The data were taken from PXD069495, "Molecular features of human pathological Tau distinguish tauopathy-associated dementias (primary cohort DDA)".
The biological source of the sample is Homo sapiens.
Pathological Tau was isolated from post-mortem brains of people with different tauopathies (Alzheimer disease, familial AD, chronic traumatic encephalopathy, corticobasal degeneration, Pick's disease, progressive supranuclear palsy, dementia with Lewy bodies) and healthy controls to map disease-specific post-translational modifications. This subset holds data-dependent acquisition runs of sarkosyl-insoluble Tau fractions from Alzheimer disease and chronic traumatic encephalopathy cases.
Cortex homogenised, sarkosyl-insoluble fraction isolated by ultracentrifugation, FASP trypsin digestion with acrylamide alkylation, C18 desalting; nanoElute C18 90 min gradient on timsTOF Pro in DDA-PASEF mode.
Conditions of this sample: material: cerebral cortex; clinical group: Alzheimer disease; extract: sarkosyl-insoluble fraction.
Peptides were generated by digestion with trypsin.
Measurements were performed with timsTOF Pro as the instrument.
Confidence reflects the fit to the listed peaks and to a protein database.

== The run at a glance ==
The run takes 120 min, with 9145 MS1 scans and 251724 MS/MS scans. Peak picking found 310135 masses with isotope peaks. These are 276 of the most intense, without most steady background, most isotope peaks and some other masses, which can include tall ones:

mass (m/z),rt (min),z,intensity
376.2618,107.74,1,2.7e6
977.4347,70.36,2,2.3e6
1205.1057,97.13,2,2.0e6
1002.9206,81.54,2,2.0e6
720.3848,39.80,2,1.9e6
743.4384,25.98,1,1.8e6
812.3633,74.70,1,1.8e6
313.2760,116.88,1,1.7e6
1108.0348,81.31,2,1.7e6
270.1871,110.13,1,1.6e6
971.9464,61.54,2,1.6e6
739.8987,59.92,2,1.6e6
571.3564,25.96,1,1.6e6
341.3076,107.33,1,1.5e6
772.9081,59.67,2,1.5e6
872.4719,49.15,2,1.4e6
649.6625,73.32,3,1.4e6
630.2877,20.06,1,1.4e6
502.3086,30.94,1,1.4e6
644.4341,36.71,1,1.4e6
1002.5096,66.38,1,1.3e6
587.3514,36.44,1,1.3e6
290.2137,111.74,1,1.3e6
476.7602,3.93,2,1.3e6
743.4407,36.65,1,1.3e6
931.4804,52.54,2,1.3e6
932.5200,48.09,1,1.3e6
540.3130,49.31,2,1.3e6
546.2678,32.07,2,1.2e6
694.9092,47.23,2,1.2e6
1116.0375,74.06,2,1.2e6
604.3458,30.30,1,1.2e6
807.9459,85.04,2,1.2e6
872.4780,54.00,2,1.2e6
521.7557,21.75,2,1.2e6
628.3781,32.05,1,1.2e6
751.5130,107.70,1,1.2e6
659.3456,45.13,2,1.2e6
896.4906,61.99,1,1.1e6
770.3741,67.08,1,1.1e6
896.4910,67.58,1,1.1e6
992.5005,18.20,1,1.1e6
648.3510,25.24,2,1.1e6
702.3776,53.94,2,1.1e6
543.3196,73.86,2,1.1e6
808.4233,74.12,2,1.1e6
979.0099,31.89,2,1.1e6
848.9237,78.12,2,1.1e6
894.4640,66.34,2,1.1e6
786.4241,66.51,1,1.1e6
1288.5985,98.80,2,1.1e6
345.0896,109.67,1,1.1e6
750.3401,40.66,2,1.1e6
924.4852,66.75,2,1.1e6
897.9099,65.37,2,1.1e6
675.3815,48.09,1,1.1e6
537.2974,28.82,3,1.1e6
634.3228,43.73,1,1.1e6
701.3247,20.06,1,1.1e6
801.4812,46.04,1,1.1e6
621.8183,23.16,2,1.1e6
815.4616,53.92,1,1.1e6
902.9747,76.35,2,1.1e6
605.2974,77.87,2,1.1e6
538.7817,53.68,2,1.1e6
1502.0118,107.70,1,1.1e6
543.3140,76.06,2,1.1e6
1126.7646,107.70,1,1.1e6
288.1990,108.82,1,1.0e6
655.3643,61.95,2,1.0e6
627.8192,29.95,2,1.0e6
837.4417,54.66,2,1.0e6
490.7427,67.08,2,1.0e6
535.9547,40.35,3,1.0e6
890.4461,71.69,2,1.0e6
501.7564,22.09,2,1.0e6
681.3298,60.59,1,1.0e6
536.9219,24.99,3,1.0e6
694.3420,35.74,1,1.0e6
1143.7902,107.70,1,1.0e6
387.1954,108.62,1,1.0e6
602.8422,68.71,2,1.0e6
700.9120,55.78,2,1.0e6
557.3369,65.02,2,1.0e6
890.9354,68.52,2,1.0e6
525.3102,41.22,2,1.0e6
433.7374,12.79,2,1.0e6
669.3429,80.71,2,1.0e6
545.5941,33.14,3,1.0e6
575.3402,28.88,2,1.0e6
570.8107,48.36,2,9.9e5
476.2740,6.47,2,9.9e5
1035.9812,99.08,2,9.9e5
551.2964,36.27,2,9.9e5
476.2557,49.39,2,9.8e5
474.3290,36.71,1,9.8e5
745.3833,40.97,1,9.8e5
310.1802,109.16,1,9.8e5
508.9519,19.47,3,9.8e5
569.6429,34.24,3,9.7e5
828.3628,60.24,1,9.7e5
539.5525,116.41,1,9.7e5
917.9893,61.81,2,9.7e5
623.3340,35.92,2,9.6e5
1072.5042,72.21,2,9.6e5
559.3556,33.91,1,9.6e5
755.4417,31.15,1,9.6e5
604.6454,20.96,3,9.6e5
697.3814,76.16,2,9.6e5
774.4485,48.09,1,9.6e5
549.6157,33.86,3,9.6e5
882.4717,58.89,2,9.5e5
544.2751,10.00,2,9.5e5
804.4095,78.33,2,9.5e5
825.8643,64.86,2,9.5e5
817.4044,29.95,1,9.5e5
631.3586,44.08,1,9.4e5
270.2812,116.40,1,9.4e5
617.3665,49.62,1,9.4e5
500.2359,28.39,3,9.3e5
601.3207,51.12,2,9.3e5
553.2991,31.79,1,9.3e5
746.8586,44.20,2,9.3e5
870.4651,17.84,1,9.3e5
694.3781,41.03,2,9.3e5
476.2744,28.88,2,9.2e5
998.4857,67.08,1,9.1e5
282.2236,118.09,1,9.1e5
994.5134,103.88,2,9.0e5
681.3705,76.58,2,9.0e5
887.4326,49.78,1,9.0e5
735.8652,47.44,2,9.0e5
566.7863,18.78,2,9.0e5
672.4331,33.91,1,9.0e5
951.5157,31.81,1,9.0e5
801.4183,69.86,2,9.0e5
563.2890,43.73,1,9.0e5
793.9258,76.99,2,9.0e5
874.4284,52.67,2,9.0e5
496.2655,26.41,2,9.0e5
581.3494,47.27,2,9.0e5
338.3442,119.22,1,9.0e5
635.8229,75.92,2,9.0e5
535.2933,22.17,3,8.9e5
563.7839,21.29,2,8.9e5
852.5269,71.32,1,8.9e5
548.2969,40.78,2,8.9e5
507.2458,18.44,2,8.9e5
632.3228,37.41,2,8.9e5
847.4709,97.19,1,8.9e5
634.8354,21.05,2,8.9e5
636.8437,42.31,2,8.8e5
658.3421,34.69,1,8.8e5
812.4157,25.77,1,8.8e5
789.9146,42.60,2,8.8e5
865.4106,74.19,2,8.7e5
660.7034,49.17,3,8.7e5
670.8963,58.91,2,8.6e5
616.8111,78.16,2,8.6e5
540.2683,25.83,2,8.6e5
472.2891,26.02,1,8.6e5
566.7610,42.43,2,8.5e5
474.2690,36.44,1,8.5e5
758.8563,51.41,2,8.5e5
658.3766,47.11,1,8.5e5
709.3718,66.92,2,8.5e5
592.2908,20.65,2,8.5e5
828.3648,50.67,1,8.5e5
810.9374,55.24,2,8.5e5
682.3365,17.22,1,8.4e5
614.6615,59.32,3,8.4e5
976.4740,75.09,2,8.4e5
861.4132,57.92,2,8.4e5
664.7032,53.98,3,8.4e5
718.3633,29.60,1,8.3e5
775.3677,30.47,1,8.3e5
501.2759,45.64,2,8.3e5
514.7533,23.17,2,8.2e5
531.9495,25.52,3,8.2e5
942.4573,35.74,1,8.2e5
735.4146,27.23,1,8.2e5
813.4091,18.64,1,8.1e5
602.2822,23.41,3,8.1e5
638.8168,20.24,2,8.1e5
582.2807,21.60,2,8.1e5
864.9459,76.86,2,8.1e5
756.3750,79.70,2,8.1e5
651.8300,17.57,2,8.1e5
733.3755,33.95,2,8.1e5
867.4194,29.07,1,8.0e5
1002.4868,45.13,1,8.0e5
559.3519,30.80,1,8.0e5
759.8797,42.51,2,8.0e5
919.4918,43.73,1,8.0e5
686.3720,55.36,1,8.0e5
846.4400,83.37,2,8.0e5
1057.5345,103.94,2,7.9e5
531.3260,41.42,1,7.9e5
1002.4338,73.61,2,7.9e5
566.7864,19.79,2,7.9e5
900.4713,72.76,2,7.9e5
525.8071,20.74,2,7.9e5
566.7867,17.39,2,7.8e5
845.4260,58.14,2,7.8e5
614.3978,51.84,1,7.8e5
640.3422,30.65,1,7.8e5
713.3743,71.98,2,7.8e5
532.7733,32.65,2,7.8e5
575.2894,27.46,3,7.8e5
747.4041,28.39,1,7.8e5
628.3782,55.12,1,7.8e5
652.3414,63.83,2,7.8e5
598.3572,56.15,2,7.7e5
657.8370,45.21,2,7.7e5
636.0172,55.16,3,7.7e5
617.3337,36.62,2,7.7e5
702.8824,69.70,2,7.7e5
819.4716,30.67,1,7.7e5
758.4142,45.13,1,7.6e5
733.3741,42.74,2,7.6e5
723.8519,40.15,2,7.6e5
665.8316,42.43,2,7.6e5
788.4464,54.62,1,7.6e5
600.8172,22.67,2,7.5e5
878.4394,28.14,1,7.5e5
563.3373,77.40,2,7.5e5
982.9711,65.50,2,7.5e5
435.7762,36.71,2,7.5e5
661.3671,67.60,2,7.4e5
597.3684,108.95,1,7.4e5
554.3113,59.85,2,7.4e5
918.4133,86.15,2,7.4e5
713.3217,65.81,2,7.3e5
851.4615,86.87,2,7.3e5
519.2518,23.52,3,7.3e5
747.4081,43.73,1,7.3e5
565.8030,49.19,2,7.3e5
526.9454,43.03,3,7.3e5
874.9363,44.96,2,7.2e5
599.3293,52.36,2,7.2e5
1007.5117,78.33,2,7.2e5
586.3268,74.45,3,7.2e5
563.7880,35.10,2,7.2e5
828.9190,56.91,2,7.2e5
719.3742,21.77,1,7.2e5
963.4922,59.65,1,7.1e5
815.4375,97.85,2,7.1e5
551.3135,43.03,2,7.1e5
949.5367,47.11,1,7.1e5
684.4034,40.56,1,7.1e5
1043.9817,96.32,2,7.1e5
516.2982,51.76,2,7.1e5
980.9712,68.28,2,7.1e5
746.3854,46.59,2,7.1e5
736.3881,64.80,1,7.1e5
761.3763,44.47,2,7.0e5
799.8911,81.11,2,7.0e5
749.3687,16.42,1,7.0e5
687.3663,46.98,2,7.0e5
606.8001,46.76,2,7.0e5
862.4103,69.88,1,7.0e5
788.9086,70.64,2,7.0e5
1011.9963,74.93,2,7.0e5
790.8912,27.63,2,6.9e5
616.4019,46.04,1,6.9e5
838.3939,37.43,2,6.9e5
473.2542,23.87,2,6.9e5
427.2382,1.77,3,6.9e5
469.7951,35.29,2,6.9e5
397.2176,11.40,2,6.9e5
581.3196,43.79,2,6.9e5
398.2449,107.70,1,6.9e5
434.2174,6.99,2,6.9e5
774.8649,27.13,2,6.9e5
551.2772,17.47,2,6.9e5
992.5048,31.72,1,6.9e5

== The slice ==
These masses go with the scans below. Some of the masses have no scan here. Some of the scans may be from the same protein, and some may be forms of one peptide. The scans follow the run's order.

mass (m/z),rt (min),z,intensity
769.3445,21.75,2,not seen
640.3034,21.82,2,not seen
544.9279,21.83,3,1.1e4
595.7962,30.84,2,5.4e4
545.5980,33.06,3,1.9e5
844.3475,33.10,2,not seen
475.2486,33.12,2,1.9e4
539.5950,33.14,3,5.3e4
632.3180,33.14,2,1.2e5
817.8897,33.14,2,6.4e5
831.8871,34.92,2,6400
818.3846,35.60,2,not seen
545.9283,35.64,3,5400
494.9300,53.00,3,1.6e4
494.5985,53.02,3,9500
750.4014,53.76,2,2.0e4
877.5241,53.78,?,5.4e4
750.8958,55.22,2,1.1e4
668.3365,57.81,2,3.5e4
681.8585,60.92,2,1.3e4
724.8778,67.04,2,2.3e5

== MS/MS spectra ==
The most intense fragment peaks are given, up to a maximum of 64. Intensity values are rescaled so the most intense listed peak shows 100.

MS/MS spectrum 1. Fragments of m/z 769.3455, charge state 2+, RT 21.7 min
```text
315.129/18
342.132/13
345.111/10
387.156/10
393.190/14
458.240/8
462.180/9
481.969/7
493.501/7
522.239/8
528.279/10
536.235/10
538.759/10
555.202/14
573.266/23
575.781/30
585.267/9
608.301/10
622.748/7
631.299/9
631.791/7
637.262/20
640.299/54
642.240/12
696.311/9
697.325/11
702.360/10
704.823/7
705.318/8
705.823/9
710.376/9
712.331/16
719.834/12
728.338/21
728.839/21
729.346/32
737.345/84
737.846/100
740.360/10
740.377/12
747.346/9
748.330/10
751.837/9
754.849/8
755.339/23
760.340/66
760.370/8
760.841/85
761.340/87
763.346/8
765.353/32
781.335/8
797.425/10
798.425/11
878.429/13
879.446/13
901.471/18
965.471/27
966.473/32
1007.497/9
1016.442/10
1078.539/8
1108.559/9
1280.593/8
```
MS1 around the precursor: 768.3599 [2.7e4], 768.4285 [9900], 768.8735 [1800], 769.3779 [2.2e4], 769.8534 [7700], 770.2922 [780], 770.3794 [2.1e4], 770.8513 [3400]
What it could be:
* EEEGQSLKDEM[Oxidation]AR 0.99
From: Glial fibrillary acidic protein (GFAP, P14136)
Fragment ions:
internal EGQ	315.129
y3	393.190
y4	522.239
y9-NH3++	538.759
b5-H2O	555.202
y10++	575.781
y11-CH4SO++	608.301
y11-H2O++	631.299
y11-NH3++	631.791
y5	637.262
y11++	640.299
b6-H2O	642.240
y12-NH3++	696.311
y12++	704.823
precursor-CH4SO++	737.345
precursor-CH4SO++ iso1	737.846
y6-H2O	747.346
y6-NH3	748.330
precursor-H2O++	760.340
precursor-NH3++	760.841
precursor-NH3++ iso1	761.340
y6	765.353
y7	878.429
y8-CH4SO	901.471
y8	965.471
y8 iso1	966.473
b9	1016.442

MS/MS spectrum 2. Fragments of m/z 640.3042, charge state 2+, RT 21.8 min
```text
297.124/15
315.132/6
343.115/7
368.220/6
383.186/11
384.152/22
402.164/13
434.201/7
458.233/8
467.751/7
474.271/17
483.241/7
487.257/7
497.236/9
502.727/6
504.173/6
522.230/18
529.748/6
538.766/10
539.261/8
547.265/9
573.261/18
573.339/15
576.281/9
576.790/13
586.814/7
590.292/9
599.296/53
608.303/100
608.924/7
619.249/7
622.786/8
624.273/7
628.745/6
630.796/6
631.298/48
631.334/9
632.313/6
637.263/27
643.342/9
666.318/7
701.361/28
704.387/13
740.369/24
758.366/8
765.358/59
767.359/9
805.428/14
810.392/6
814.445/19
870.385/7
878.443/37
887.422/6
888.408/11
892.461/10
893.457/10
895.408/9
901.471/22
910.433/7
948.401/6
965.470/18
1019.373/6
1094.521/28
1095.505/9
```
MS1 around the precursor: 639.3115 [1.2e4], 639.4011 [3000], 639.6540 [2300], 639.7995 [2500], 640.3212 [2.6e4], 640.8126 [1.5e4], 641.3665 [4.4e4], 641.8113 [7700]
Against scan 1, this peptide measures about 258.08 Da lighter. The peaks in common include that scan's y4, y5, y6, y7 and y8. Moved by the same mass: scan 1's b9 to 758.366 (b7 here).
What it could be:
* EGQSLKDEM[Oxidation]AR 0.99
From: Glial fibrillary acidic protein (GFAP, P14136)
Fragment ions:
b3-H2O	297.124
b3	315.132
y6++	383.186
b4-H2O	384.152
b4	402.164
y8++	483.241
b5-H2O	497.236
y4	522.230
y9-NH3++	538.766
y9++	547.265
y5-CH4SO	573.261
precursor-CH4SO++	608.303
y5-H2O	619.249
precursor-H2O++	631.298
y5	637.263
b6	643.342
y6-CH4SO	701.361
b7-H2O	740.369
b7	758.366
y6	765.358
y7-CH4SO	814.445
b8-NH3	870.385
y7	878.443
b8	887.422
y8-CH4SO	901.471
y8	965.470

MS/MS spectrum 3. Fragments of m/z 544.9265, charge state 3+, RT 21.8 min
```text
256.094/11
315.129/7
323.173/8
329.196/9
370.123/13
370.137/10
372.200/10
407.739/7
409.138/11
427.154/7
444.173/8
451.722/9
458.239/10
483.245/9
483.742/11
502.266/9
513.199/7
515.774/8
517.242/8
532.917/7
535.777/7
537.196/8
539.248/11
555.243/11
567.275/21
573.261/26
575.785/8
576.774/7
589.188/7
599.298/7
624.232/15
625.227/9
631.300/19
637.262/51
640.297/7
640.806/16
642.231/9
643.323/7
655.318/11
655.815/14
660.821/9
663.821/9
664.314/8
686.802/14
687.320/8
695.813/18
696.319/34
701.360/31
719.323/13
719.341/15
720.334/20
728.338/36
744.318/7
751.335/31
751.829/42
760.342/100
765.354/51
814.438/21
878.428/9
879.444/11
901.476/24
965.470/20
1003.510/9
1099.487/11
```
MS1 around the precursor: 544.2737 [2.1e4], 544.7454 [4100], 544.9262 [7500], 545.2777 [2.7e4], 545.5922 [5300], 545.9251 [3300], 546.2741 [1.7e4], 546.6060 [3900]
Compared with scan 1, this peptide measures about 95.08 Da heavier. Recurring here: that scan's y5, y6, y7, y8 and y10++.
What it could be:
* LEEE[Dehydrated]GQSLKDEM[Oxidation]AR 0.60
* LEE[Dehydrated]EGQSLKDEM[Oxidation]AR 0.25
The peaks do not settle the modification site.
From: Glial fibrillary acidic protein (GFAP, P14136)
Fragment ions (best match):
y3-CH4SO	329.196
internal EEE[Dehydrated]	370.123
y4-CH4SO	458.239
y8++	483.245
precursor-NH3+++	539.248
y10-NH3++	567.275
y5-CH4SO	573.261
y10++	575.785
y11-CH4SO++	599.298
y11++	631.300
y5	637.262
y12-CH4SO++	663.821
y12-H2O++	686.802
y12++	695.813
y6-CH4SO	701.360
y13-CH4SO++	728.338
y13-H2O++	751.335
y13-NH3++	751.829
y13++	760.342
y6	765.354
y7-CH4SO	814.438
y7	878.428
y8-CH4SO	901.476
y8	965.470

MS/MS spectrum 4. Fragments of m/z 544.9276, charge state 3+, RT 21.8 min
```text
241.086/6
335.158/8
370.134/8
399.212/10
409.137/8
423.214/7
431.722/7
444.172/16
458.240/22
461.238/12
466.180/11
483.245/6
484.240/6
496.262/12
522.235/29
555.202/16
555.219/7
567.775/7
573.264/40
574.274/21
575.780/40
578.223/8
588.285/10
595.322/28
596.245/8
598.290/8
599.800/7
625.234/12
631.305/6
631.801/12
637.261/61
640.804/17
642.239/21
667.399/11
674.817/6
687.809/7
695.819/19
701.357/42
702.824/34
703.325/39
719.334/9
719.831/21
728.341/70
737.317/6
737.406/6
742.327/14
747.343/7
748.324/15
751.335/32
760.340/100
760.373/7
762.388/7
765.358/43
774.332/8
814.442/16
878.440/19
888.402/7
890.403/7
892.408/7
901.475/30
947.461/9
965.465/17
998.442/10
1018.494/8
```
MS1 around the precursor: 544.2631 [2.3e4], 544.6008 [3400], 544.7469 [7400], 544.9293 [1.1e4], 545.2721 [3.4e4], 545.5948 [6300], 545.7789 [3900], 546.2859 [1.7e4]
Relative to scan 1, this peptide measures about 95.08 Da heavier. Recurring here: that scan's y4, y5, y6, y7, y8 and y10++.
What it could be:
* LEEE[Dehydrated]GQSLKDEM[Oxidation]AR 0.70
* LEE[Dehydrated]EGQSLKDEM[Oxidation]AR 0.20
The peaks do not settle the modification site.
From: Glial fibrillary acidic protein (GFAP, P14136)
Fragment ions (best match):
y4-CH4SO	458.240
y8++	483.245
y4	522.235
y5-CH4SO	573.264
y10++	575.780
y5	637.261
y12++	695.819
y6-CH4SO	701.357
y13-CH4SO++	728.341
b7-H2O	737.317
y6-H2O	747.343
y6-NH3	748.324
y13-H2O++	751.335
y13++	760.340
y6	765.358
y7-CH4SO	814.442
y7	878.440
y8-CH4SO	901.475
y8-H2O	947.461
y8	965.465

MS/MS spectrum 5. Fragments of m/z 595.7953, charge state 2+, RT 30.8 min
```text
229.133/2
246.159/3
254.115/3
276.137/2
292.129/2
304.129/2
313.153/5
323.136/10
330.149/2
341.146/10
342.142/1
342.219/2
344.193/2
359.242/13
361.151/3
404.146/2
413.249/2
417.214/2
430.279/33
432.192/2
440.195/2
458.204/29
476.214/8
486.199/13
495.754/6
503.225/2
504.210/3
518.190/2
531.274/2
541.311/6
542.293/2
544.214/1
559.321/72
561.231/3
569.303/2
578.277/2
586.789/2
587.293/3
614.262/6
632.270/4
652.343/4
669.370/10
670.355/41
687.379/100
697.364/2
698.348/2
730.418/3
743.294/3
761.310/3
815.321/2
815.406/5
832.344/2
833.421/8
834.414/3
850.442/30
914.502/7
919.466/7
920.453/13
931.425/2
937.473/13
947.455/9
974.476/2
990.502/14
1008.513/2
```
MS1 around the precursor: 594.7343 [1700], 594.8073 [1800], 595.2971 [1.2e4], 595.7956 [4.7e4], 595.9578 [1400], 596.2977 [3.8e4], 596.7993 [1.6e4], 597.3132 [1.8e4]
What it could be:
* [Glu->pyro-Glu]-EAASYQEALAR 0.65
From: Glial fibrillary acidic protein (GFAP, P14136), if the peptide is right
Fragment ions:
y2-NH3	229.133
y2	246.159
b3	254.115
internal YQ	292.129
a4	313.153
b4-H2O	323.136
b4	341.146
y3-NH3	342.219
y6++	344.193
y3	359.242
y4-NH3	413.249
y7-NH3++	417.214
y4	430.279
a5	476.214
b5-H2O	486.199
y9-H2O++	495.754
b5	504.210
y10-H2O++	531.274
y5-H2O	541.311
y5-NH3	542.293
y5	559.321
precursor-H2O++	586.789
precursor-H2O++ iso1	587.293
b6-H2O	614.262
b6	632.270
y6-H2O	669.370
y6-NH3	670.355
y6	687.379
b7-H2O	743.294
b7	761.310
b8-NH3	815.321
b8	832.344
y7-NH3	833.421
y7	850.442
y8-H2O	919.466
y8-NH3	920.453
y8	937.473
y9-H2O	990.502
y9	1008.513

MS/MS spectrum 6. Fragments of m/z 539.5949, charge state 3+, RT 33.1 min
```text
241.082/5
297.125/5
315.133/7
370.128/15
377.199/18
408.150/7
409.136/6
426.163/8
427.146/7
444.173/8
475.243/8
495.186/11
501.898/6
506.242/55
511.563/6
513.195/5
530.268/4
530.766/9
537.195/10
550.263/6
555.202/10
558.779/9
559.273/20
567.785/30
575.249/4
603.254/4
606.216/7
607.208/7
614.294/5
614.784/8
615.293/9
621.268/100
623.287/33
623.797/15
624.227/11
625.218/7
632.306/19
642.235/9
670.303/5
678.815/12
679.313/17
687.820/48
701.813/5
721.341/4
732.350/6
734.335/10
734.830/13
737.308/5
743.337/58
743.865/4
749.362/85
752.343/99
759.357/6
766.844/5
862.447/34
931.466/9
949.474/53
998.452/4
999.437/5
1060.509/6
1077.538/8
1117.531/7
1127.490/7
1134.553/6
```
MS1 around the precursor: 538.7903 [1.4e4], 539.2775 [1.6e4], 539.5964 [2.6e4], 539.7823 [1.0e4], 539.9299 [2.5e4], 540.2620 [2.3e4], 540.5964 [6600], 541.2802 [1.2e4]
What it could be:
* LEE[Dehydrated]EGQSLKDEMAR 0.85
From: Glial fibrillary acidic protein (GFAP, P14136)
Fragment ions:
internal EE[Dehydrated]	241.082
internal EGQ	315.133
internal EE[Dehydrated]E	370.128
y3	377.199
internal E[Dehydrated]EGQ	426.163
internal EE[Dehydrated]EG	427.146
y8++	475.243
y13+++	501.898
y4	506.242
y9-H2O++	530.268
y9-NH3++	530.766
y10-H2O++	558.779
y10-NH3++	559.273
y10++	567.785
y5-H2O	603.254
y5	621.268
y11-NH3++	623.797
y11++	632.306
y12-H2O++	678.815
y12-NH3++	679.313
y12++	687.820
b7-H2O	737.308
y13-H2O++	743.337
y6	749.362
y13++	752.343
y7	862.447
y8-H2O	931.466
y8	949.474
y9-NH3	1060.509
y9	1077.538
y10-NH3	1117.531
y10	1134.553

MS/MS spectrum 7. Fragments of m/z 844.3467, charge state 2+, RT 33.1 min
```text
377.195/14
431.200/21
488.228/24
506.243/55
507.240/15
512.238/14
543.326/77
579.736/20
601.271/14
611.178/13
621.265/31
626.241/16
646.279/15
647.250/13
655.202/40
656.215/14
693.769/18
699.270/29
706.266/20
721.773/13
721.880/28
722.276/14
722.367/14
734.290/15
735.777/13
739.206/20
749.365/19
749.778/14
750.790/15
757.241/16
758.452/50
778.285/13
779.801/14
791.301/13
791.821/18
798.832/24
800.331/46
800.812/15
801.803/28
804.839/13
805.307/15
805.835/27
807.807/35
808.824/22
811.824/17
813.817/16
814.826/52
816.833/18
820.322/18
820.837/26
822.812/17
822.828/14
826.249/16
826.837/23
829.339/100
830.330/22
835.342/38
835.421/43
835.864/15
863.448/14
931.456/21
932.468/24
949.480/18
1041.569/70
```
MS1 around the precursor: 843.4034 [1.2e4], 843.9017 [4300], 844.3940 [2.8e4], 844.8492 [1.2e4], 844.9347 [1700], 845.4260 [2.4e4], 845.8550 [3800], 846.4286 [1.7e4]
Relative to scan 6, this peptide measures about 70.92 Da heavier. Shared peaks include scan 6's y3, y4, y5, y6 and y8.
What it could be:
* LEEEGQSLKDEMAR and an iron(III) ion in place of three protons (+52.911 Da), position not fixed by the fragments 0.90
From: Glial fibrillary acidic protein (GFAP, P14136)
Fragment ions:
y3	377.195
y4-H2O	488.228
y4	506.243
y5	621.265
b11-H2O++	647.250
b12++	721.773
b12++ iso1	722.276
b6	739.206
y6	749.365
b7	826.249
precursor-H2O++	835.342
y8-H2O	931.456
y8-NH3	932.468
y8	949.480

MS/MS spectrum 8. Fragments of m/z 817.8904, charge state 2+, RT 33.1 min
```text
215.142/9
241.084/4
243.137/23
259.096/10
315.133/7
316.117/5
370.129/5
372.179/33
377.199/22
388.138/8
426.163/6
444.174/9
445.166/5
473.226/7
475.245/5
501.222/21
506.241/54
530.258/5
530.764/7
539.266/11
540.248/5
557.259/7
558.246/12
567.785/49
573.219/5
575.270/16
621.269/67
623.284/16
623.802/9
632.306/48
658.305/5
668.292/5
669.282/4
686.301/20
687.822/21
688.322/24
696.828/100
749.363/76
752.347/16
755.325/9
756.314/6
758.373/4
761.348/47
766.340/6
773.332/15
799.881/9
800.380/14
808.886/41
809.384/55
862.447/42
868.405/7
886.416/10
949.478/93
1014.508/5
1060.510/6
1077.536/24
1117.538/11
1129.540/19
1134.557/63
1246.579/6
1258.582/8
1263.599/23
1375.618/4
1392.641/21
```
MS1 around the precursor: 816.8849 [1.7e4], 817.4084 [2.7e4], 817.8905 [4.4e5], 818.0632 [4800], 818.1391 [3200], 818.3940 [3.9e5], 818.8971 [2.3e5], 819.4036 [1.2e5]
Against scan 6, the neutral mass is about 18.00 Da heavier. Shared peaks include scan 6's y6, y7, y8, y8++, y9, y10, y10++ and y11++. Moved by the same mass, divided by the ion's charge: that scan's y12++ to 696.828, y13++ to 761.348.
What it could be:
* LEEEGQSLKDEMAR 0.99
From: Glial fibrillary acidic protein (GFAP, P14136)
Fragment ions:
a2	215.142
b2	243.137
internal EGQ	315.133
internal EEG	316.117
internal EEE-H2O	370.129
b3	372.179
y3	377.199
internal EEE	388.138
internal EEGQ	444.174
a4	473.226
y8++	475.245
b4	501.222
y4	506.241
y9-NH3++	530.764
y9++	539.266
b5	558.246
y10++	567.785
y5	621.269
y11-NH3++	623.802
y11++	632.306
a6	658.305
b6-H2O	668.292
b6-NH3	669.282
b6	686.301
y12-H2O++	687.822
y12-NH3++	688.322
y12++	696.828
y6	749.363
y13-H2O++	752.347
b7-H2O	755.325
b7-NH3	756.314
y13++	761.348
b7	773.332
precursor-H2O++	808.886
precursor-NH3++	809.384
y7	862.447
b8-H2O	868.405
b8	886.416
y8	949.478
b9	1014.508
y9-NH3	1060.510
y9	1077.536
y10-NH3	1117.538
b10	1129.540
y10	1134.557
y11-NH3	1246.579
b11	1258.582
y11	1263.599
y12-NH3	1375.618
y12	1392.641

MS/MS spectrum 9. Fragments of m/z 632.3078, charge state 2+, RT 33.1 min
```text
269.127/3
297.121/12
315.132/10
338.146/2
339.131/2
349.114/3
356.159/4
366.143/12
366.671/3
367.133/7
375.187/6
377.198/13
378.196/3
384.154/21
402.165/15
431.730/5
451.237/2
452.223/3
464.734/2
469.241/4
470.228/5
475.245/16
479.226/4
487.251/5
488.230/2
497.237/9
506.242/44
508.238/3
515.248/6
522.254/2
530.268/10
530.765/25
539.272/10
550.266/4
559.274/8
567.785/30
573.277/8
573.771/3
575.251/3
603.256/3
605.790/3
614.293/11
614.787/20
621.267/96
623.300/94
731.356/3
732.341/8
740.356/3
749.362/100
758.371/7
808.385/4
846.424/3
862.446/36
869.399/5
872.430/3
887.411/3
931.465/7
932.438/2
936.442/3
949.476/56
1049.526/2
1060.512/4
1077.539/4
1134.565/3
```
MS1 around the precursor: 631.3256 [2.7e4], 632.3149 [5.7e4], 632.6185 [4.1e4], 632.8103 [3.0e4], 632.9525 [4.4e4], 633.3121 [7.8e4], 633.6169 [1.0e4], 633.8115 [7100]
Compared with scan 2, the neutral mass is about 15.99 Da lighter. The peaks in common include scan 2's b3, b4, b7 and b8. Shifted by that mass, divided by the ion's charge: that scan's y4 to 506.242, y5 to 621.267, y6 to 749.362, y6++ to 375.187, y7 to 862.446.
What it could be:
* EGQSLKDEMAR 0.99
From: Glial fibrillary acidic protein (GFAP, P14136)
Fragment ions:
b3-H2O	297.121
b3	315.132
y6-NH3++	366.671
y6++	375.187
y3	377.198
b4-H2O	384.154
b4	402.165
y7++	431.730
y8++	475.245
a5	487.251
y4-H2O	488.230
b5-H2O	497.237
y4	506.242
b5	515.248
y9-H2O++	530.268
y9-NH3++	530.765
y9++	539.272
y10-NH3++	559.274
y10++	567.785
y5-H2O	603.256
y5	621.267
precursor-H2O++	623.300
y6-H2O	731.356
y6-NH3	732.341
b7-H2O	740.356
y6	749.362
b7	758.371
y7	862.446
b8-H2O	869.399
b8	887.411
y8-H2O	931.465
y8	949.476
y9-NH3	1060.512
y9	1077.539
y10	1134.565

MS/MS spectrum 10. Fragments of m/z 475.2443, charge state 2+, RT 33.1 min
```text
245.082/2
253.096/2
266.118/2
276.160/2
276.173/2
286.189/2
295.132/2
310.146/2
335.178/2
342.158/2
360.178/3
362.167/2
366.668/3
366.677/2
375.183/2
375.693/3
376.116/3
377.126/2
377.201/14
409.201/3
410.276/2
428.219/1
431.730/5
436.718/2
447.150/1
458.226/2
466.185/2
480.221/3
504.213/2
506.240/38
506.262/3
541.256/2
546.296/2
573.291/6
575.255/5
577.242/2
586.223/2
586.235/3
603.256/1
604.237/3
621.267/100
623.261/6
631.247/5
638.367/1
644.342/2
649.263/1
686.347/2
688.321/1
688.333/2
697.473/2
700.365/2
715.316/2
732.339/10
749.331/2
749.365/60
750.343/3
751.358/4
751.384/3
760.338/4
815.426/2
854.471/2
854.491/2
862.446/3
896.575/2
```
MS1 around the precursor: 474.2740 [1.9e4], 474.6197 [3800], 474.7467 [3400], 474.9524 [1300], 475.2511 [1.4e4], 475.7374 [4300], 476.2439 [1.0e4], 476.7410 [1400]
Against scan 9, this peptide measures about 314.13 Da lighter. The two peak together, so the shorter may have broken off the longer in the ion source. Recurring here: scan 9's y3, y4, y5, y6, y6++, y7 and y7++. Moved by the same mass: scan 9's b8 to 573.291 (b5 here).
What it could be:
* SLKDEMAR 0.99
From: Glial fibrillary acidic protein (GFAP, P14136)
Fragment ions:
y6-NH3++	366.668
y6++	375.183
internal DEM	376.116
y3	377.201
y7++	431.730
internal KDEM	504.213
y4	506.240
b5	573.291
y5-H2O	603.256
y5-NH3	604.237
y5	621.267
y6-NH3	732.339
y6	749.365
y7	862.446

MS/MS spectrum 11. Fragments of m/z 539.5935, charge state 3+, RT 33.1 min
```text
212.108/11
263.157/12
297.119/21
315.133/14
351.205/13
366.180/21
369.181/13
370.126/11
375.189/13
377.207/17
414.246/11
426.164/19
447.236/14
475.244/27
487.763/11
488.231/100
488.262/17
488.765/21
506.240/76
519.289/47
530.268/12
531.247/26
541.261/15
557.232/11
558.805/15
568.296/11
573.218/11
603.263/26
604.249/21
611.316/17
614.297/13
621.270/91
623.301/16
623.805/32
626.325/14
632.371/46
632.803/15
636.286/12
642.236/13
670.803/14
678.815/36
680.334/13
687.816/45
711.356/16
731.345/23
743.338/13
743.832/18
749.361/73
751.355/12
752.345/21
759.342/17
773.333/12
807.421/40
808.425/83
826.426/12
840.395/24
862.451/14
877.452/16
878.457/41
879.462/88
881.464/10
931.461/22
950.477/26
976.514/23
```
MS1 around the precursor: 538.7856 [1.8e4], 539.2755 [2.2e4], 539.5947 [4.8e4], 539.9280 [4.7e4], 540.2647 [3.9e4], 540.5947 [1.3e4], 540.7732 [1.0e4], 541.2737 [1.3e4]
Same precursor as scan 6 and at about the same time. A modification may sit on another residue here, which would move the fragments between the two sites. Recurring here: that scan's y4, y5, y6, y7, y12++ and y13++.
What it could be:
* LEEEGQS[Dehydrated]LKDEMAR 0.80
* LEEE[Dehydrated]GQSLKDEMAR 0.10
The peaks do not settle the modification site.
From: Glial fibrillary acidic protein (GFAP, P14136)
Fragment ions (best match):
internal EGQ-H2O	297.119
internal EGQ	315.133
y6-H2O++	366.180
y6++	375.189
y4-H2O	488.231
y4	506.240
y9++	530.268
y5-H2O	603.263
y5-NH3	604.249
y11-H2O++	614.297
y5	621.270
y11++	623.301
y12-H2O++	678.815
y12++	687.816
y6-H2O	731.345
y13-H2O++	743.338
y13-NH3++	743.832
y6	749.361
y13++	752.345
y7	862.451
y8	931.461

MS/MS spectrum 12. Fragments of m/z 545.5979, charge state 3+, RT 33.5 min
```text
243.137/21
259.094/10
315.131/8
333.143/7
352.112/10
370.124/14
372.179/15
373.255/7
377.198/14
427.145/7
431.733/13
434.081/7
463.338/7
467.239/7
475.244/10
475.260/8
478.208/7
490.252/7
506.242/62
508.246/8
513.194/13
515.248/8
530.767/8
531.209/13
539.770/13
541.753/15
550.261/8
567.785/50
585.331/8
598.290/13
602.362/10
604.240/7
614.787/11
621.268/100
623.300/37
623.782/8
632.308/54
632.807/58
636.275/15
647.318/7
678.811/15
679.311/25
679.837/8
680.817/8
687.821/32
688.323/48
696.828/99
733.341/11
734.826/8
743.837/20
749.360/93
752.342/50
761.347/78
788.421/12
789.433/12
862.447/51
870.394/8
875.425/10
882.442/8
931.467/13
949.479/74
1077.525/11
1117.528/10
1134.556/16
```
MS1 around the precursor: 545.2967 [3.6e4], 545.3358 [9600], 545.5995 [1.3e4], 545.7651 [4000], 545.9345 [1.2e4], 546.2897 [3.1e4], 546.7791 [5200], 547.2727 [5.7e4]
The same neutral mass as scan 8, in a different charge state and at about the same time. The peaks in common include that scan's y7, y8, y8++, y10, y10++, y11++, y12++ and y13++.
What it could be:
* LEEEGQSLKDEMAR 0.99
From: Glial fibrillary acidic protein (GFAP, P14136)
Fragment ions:
b2	243.137
internal EE	259.094
internal EGQ	315.131
b3	372.179
y3	377.198
y7++	431.733
y8++	475.244
y4	506.242
y9-NH3++	530.767
y10++	567.785
y5-NH3	604.240
y5	621.268
y11-H2O++	623.300
y11++	632.308
y11++ iso1	632.807
y12-H2O++	687.821
y12-NH3++	688.323
y12++	696.828
y6	749.360
y13-H2O++	752.342
y13++	761.347
y7	862.447
y8-H2O	931.467
y8	949.479
y10-NH3	1117.528
y10	1134.556

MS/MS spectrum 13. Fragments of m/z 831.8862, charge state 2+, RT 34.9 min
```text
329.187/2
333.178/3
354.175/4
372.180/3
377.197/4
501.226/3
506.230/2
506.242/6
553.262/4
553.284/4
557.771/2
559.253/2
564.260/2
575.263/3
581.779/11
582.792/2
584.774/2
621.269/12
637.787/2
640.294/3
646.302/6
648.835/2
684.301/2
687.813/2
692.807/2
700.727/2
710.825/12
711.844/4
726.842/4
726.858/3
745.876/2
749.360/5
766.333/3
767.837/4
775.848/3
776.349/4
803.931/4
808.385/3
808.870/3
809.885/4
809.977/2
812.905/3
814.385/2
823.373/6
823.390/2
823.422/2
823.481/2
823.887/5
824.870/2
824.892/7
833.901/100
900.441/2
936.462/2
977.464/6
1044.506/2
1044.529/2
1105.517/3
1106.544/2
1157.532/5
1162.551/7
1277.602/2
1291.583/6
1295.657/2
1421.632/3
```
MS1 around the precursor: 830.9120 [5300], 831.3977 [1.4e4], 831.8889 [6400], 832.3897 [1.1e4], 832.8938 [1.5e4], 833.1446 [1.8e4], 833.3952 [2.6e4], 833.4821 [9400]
Relative to scan 12, this peptide measures about 27.99 Da heavier. Recurring here: that scan's b3, y3, y4, y5 and y6. Moved by the same mass, divided by the ion's charge: scan 12's y8 to 977.464, y10 to 1162.551, y10++ to 581.779, y11++ to 646.302, y12++ to 710.825.
What it could be:
* LEEEGQS[Formyl]LKDEMAR 0.90
From: Glial fibrillary acidic protein (GFAP, P14136)
Fragment ions:
b3	372.180
y3	377.197
b4	501.226
y4	506.242
y9++	553.262
y10++	581.779
y5	621.269
y11-NH3++	637.787
y11++	646.302
y12++	710.825
y6	749.360
y13-H2O++	766.333
precursor-NH3++	823.373
y8	977.464
y9	1105.517
b10	1157.532
y10	1162.551
y11	1291.583

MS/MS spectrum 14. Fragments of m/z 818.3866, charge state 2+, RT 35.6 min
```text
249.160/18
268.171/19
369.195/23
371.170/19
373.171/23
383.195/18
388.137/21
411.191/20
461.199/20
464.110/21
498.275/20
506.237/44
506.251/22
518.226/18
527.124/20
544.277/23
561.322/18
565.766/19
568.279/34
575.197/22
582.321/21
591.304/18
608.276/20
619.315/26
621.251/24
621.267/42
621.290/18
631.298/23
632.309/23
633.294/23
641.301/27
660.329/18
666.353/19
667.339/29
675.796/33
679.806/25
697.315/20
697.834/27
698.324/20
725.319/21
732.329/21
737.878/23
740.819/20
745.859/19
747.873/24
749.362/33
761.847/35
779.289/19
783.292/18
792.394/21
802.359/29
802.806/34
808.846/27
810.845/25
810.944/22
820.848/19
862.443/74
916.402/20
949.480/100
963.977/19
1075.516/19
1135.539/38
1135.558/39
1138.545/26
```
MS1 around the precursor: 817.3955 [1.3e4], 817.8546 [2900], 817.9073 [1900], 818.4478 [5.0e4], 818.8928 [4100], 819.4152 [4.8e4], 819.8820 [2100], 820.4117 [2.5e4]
Compared with scan 12, the neutral mass is about 0.99 Da heavier. Shared peaks include that scan's y4, y5, y6, y7 and y8. Shifted by that mass, divided by the ion's charge: that scan's y10 to 1135.539, y10++ to 568.279, y12++ to 697.315, y13++ to 761.847.
What it could be:
* LEEEGQ[Deamidated]SLKDEMAR 0.98
From: Glial fibrillary acidic protein (GFAP, P14136)
Fragment ions:
internal KDE	373.171
internal EEE	388.137
y4	506.237
b10++	565.766
y10++	568.279
y5	621.267
b11-H2O++	621.290
y12++	697.315
y6-NH3	732.329
y6	749.362
y13++	761.847
y7	862.443
y8	949.480
y10	1135.539

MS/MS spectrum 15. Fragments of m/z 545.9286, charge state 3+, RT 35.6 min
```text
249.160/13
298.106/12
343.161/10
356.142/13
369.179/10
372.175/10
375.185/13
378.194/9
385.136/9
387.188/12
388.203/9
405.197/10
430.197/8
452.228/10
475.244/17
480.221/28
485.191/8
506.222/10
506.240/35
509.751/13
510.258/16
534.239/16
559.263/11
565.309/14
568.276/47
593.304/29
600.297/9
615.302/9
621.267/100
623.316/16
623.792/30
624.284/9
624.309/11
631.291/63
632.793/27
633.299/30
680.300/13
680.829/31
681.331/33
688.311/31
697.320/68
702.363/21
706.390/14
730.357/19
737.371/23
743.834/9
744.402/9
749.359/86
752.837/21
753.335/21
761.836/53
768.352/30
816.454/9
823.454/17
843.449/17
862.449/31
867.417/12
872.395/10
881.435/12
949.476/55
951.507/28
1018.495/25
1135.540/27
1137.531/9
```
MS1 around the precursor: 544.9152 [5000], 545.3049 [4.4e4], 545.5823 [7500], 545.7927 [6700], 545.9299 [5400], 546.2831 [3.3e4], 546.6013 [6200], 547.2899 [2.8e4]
Same neutral mass as scan 14, at another charge and at about the same time. The peaks in common include that scan's y5, y6, y7, y8, y10, y10++, y12++ and y13++.
What it could be:
* LEEEGQ[Deamidated]SLKDEMAR 0.95
From: Glial fibrillary acidic protein (GFAP, P14136)
Fragment ions:
b3	372.175
y6++	375.185
internal GQ[Deamidated]SL	387.188
y8++	475.244
y4	506.240
y10-H2O++	559.263
y10++	568.276
y5	621.267
y11-H2O++	623.792
y11-NH3++	624.284
y11++	632.793
y11++ iso1	633.299
y12-H2O++	688.311
y12++	697.320
y6	749.359
y13-H2O++	752.837
y13-NH3++	753.335
y13++	761.836
y7	862.449
y8	949.476
y10	1135.540

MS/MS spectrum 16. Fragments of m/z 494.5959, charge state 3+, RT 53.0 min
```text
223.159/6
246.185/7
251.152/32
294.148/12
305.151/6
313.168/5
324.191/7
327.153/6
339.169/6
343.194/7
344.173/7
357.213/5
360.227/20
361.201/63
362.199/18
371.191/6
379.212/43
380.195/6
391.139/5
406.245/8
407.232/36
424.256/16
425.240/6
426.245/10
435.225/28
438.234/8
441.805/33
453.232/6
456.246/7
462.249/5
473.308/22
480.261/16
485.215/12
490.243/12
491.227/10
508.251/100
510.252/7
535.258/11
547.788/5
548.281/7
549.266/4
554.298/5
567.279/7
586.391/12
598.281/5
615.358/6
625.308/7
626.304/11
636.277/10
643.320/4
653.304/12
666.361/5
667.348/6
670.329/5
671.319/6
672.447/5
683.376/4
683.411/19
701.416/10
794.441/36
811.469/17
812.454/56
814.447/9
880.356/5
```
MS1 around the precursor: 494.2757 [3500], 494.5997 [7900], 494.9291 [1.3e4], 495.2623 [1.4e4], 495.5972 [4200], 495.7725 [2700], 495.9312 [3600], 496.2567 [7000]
What it could be:
* HLQEYQD[Dehydrated]LLNVK 0.90
From: Glial fibrillary acidic protein (GFAP, P14136)
Fragment ions:
a2	223.159
y2	246.185
b2	251.152
internal D[Dehydrated]LL	324.191
b5-H2O++	327.153
internal QD[Dehydrated]L	339.169
y3-NH3	343.194
y3	360.227
b3-H2O	361.201
internal LQE	371.191
b3	379.212
y7++	406.245
internal D[Dehydrated]LLN	438.234
y4	473.308
a4	480.261
b4-H2O	490.243
b4-NH3	491.227
b4	508.251
y5	586.391
a5	643.320
b5-H2O	653.304
b5	671.319
y6	683.411
y7-NH3	794.441
y7	811.469

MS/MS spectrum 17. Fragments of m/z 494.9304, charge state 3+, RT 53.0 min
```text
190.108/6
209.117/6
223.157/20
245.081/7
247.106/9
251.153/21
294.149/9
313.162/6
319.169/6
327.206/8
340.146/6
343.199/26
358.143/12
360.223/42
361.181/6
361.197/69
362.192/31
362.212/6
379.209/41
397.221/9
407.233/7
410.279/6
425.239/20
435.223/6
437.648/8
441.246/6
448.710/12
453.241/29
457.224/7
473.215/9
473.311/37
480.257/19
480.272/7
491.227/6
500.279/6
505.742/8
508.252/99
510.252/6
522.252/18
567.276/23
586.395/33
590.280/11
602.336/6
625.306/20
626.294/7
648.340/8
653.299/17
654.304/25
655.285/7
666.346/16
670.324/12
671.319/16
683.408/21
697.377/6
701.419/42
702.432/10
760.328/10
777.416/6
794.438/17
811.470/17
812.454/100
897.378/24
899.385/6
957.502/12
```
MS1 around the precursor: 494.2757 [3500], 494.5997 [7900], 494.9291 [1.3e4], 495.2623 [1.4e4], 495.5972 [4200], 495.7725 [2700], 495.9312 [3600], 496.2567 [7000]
Against scan 16, this peptide measures about 1.00 Da heavier. The peaks in common include that scan's b2, b3, b4, b5, y3, y4 and y5. Shifted by that mass: scan 16's y7 to 812.454.
What it could be:
* HLQEYQ[Ammonia-loss]DLLNVK 0.90
From: Glial fibrillary acidic protein (GFAP, P14136)
Fragment ions:
b3++	190.108
a2	223.157
b2	251.153
internal LNV	327.206
y3-NH3	343.199
y3	360.223
b3-H2O	361.197
b3	379.209
y4	473.311
a4	480.257
b4-NH3	491.227
b8++	505.742
b4	508.252
y5	586.395
b5-H2O	653.299
b5	671.319
y6-H2O	683.408
y6	701.419
y7-H2O	794.438
y7	812.454
b7	897.378
y8-H2O	957.502

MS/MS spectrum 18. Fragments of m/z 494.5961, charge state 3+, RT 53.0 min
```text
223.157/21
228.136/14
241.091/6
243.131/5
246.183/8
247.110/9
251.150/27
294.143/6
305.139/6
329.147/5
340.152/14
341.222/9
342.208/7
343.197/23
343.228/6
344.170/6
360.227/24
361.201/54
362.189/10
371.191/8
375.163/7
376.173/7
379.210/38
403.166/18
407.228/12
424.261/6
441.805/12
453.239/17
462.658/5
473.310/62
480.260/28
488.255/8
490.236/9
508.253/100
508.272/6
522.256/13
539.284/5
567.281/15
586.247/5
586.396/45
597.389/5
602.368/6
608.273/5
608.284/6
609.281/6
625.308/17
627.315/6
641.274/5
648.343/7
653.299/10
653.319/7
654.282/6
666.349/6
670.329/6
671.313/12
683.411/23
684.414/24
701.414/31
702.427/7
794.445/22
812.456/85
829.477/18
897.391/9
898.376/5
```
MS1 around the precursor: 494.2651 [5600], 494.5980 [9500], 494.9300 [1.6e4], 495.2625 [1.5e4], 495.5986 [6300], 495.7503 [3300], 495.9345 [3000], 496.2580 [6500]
The same precursor as scan 16 and at about the same time. Recurring here: scan 16's b3, b4, b5, y2, y3, y4, y5 and y6.
What it could be:
* HLQEYQD[Dehydrated]LLNVK 0.85
From: Glial fibrillary acidic protein (GFAP, P14136)
Fragment ions:
a2	223.157
internal LN	228.136
y2	246.183
b2	251.150
internal LLN	341.222
y6++	342.208
y3-NH3	343.197
y3	360.227
b3-H2O	361.201
b3-NH3	362.189
internal LQE	371.191
b3	379.210
y4	473.310
a4	480.260
b4-H2O	490.236
b4	508.253
y5	586.396
b5-H2O	653.299
b5-NH3	654.282
b5	671.313
y6	683.411
y7-NH3	794.445

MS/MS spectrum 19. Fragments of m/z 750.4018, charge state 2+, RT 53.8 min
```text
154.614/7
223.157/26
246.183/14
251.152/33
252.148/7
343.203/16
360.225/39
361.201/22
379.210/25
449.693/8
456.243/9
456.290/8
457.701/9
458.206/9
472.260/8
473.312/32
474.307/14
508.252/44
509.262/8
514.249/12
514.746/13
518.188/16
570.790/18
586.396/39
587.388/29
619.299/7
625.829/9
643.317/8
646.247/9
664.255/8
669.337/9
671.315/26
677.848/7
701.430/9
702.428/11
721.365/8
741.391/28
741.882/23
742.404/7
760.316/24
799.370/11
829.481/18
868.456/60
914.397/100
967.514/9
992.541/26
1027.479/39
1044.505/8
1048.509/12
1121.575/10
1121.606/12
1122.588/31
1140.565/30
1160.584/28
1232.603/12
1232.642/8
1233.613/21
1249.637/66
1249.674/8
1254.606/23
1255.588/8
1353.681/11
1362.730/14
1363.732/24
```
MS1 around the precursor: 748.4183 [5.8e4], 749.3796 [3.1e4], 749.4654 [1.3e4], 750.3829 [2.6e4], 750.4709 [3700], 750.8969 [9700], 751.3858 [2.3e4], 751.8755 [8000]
Compared with scan 17, the neutral mass is about 17.02 Da heavier. Recurring here: scan 17's b2, b3, b4, b5, y3, y4, y5 and y6. Moved by the same mass, divided by the ion's charge: that scan's b7 to 914.397, b8++ to 514.249, y7 to 829.481.
What it could be:
* HLQEYQDLLNVK 0.99
From: Glial fibrillary acidic protein (GFAP, P14136)
Fragment ions:
a2	223.157
y2	246.183
b2	251.152
y3-NH3	343.203
y3	360.225
b3-H2O	361.201
b3	379.210
internal DLLN	456.243
y4-NH3	456.290
b7++	457.701
b7++ iso1	458.206
y4	473.312
b4	508.252
b8++	514.249
b8++ iso1	514.746
b9++	570.790
y5	586.396
b10-NH3++	619.299
a5	643.317
b5	671.315
y6	701.430
precursor-H2O++	741.391
precursor-NH3++	741.882
b6	799.370
y7	829.481
b7	914.397
y8	992.541
b8	1027.479
y9	1121.575
b9	1140.565
y10-NH3	1232.603
y10	1249.637
b10	1254.606
b11	1353.681
y11	1362.730
y11 iso1	1363.732

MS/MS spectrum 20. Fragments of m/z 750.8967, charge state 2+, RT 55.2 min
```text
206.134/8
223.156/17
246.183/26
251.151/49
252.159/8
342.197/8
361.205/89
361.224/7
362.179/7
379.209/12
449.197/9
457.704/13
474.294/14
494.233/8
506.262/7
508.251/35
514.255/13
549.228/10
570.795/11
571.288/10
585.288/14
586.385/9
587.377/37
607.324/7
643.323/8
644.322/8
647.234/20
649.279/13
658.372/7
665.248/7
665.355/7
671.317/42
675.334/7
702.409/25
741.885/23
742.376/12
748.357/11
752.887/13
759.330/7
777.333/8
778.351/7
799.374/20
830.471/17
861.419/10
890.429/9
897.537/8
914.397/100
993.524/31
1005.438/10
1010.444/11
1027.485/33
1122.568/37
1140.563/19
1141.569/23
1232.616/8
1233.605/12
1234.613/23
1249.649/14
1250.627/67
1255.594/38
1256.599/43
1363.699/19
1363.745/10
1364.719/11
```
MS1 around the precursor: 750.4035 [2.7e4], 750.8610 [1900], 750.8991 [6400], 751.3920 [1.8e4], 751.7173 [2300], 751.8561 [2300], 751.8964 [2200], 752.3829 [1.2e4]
Compared with scan 19, this peptide measures about 0.99 Da heavier. Shared peaks include scan 19's b6, b7, b7++, b8, b8++, b9, b9++ and y2. Moved by the same mass: scan 19's b10 to 1255.594, y3 to 361.205, y4 to 474.294, y5 to 587.377, y6 to 702.409.
What it could be:
* HLQEYQDLLN[Deamidated]VK 0.98
From: Glial fibrillary acidic protein (GFAP, P14136)
Fragment ions:
a2	223.156
y2	246.183
b2	251.151
y3	361.205
b3-NH3	362.179
b3	379.209
b7-NH3++	449.197
b7++	457.704
y4	474.294
b4	508.251
b8++	514.255
internal QEYQ	549.228
b9++	570.795
y5	587.377
a5	643.323
b5	671.317
y6	702.409
precursor-H2O++	741.885
precursor-NH3++	742.376
b6	799.374
y7	830.471
b7	914.397
y8	993.524
b8-NH3	1010.444
b8	1027.485
y9	1122.568
b9	1140.563
b9 iso1	1141.569
y10-H2O	1232.616
y10-NH3	1233.605
y10	1250.627
b10	1255.594
b10 iso1	1256.599
y11	1363.699

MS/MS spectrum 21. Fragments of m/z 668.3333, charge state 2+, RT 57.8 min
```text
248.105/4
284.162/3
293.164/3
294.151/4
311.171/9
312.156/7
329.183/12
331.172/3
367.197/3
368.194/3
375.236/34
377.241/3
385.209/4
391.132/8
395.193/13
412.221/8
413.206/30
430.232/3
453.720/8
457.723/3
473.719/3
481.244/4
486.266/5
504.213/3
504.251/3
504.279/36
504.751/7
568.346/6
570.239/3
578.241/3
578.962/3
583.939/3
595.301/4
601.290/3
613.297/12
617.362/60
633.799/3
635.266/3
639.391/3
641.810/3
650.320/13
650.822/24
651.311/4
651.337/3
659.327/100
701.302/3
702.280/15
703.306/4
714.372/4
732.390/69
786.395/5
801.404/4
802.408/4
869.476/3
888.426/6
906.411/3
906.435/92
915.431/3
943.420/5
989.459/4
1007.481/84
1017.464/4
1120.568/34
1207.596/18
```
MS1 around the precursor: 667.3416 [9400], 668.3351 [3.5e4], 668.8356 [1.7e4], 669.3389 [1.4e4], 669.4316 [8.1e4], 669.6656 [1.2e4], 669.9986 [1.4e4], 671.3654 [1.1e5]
What it could be:
* QSLTC[Propionamide]DLESLR 0.99
From: Glial fibrillary acidic protein (GFAP, P14136)
Fragment ions:
b3-H2O	311.171
b3-NH3	312.156
b3	329.183
y3	375.236
b4-H2O	412.221
b4-NH3	413.206
b4	430.232
y7++	453.720
y4-H2O	486.266
internal LTC[Propionamide]D	504.213
y8++	504.251
y4	504.279
y10-H2O++	595.301
y5	617.362
precursor-H2O++	659.327
b6-H2O	701.302
b6-NH3	702.280
y6-H2O	714.372
y6	732.390
y7-H2O	888.426
y7	906.435
b8-H2O	943.420
y8	1007.481
y9	1120.568
y10	1207.596

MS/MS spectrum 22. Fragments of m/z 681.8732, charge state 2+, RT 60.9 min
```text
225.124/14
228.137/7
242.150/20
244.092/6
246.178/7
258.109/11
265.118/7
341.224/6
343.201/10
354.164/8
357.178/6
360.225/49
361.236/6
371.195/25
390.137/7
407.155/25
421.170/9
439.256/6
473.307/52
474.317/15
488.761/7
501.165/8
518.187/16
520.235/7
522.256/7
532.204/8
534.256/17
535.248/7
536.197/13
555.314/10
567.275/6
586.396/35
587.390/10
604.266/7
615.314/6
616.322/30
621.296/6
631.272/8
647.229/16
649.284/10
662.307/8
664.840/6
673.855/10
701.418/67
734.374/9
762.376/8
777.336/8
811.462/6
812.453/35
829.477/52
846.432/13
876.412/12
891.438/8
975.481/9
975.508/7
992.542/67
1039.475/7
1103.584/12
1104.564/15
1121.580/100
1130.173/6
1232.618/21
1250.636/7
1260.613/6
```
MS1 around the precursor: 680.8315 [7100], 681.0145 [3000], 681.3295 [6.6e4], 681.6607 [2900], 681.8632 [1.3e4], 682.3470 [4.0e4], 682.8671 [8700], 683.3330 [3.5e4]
Against scan 19, this peptide measures about 137.06 Da lighter. Recurring here: that scan's y2, y3, y4, y5, y6, y7, y8 and y9. Moved by the same mass: that scan's b3 to 242.150 (b2 here), b4 to 371.195 (b3 here), b5 to 534.256 (b4 here), b6 to 662.307 (b5 here), b7 to 777.336 (b6 here).
What it could be:
* LQEYQDLLNVK 0.99
From: Glial fibrillary acidic protein (GFAP, P14136)
Fragment ions:
b2-NH3	225.124
b2	242.150
internal QD	244.092
y2	246.178
internal QE	258.109
a3	343.201
b3-NH3	354.164
internal QDL	357.178
y3	360.225
b3	371.195
internal YQD	407.155
internal QEY	421.170
y4	473.307
b4	534.256
internal EYQD	536.197
y5	586.396
y10-H2O++	616.322
b5	662.307
y6	701.418
b6	777.336
y7-H2O	811.462
y7-NH3	812.453
y7	829.477
y8-NH3	975.508
y8	992.542
y9-H2O	1103.584
y9-NH3	1104.564
y9	1121.580
y10-NH3	1232.618

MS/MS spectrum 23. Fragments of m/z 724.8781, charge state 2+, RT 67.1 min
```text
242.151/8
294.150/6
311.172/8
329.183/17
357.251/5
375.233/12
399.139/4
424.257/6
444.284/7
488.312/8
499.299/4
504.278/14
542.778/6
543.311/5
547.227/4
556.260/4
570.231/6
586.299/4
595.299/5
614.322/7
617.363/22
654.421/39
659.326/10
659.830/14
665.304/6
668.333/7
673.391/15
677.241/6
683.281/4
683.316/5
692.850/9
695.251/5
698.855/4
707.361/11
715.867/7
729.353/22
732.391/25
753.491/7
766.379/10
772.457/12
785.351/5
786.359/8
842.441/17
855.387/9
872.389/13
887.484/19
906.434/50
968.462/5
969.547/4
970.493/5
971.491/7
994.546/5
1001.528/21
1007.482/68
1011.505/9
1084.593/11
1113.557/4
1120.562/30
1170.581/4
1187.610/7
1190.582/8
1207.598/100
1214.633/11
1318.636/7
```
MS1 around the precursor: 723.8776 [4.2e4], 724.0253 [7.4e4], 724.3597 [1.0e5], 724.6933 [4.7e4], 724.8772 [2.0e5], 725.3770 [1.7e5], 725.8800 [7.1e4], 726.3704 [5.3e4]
Compared with scan 21, this peptide measures about 113.09 Da heavier. The peaks in common include scan 21's y3, y4, y5, y6, y7, y8, y9 and y10. Shifted by that mass: that scan's b4 to 543.311 (b5 here).
What it could be:
* LQSLTC[Propionamide]DLESLR 0.99
From: Glial fibrillary acidic protein (GFAP, P14136)
Fragment ions:
b2	242.151
b3-H2O	311.172
b3	329.183
y3	375.233
b4-H2O	424.257
y4	504.278
b5	543.311
y10-H2O++	595.299
y5	617.363
y11-H2O++	659.326
y11-H2O++ iso1	659.830
y11++	668.333
precursor-H2O++	715.867
y6	732.391
y7	906.434
y8	1007.482
y9	1120.562
y10-NH3	1190.582
y10	1207.598
y11-NH3	1318.636

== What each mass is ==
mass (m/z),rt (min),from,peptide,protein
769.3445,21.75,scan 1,EEEGQSLKDEM[Oxidation]AR,GFAP
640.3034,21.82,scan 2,EGQSLKDEM[Oxidation]AR,GFAP
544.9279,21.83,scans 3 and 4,LEEE[Dehydrated]GQSLKDEM[Oxidation]AR (site uncertain),GFAP
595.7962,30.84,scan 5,[Glu->pyro-Glu]-EAASYQEALAR (uncertain),"GFAP, if the peptide is right"
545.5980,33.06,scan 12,LEEEGQSLKDEMAR,GFAP
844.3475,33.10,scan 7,"LEEEGQSLKDEMAR plus an iron(III) ion in place of three protons (+52.911 Da), site not determined",GFAP
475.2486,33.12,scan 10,SLKDEMAR,GFAP
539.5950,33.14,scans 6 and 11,LEE[Dehydrated]EGQSLKDEMAR,GFAP
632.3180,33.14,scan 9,EGQSLKDEMAR,GFAP
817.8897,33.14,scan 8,LEEEGQSLKDEMAR,GFAP
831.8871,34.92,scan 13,LEEEGQS[Formyl]LKDEMAR,GFAP
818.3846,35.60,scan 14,LEEEGQ[Deamidated]SLKDEMAR,GFAP
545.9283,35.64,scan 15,LEEEGQ[Deamidated]SLKDEMAR,GFAP
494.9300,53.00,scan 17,HLQEYQ[Ammonia-loss]DLLNVK,GFAP
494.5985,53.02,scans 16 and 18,HLQEYQD[Dehydrated]LLNVK,GFAP
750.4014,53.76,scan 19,HLQEYQDLLNVK,GFAP
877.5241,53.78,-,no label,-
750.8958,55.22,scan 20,HLQEYQDLLN[Deamidated]VK,GFAP
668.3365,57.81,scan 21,QSLTC[Propionamide]DLESLR,GFAP
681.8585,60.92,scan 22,LQEYQDLLNVK,GFAP
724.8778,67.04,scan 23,LQSLTC[Propionamide]DLESLR,GFAP

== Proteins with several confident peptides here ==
- Scans 1, 2, 3, 4, 6, 7, 8, 9, 10, 11, 12, 13, 14, 15, 16, 17, 18, 19, 20, 21, 22 and 23: 8 peptides of Glial fibrillary acidic protein (GFAP, P14136). These scans cover residues 289-300 and 331-356 of its 432 residues. Scan 5 may belong here too.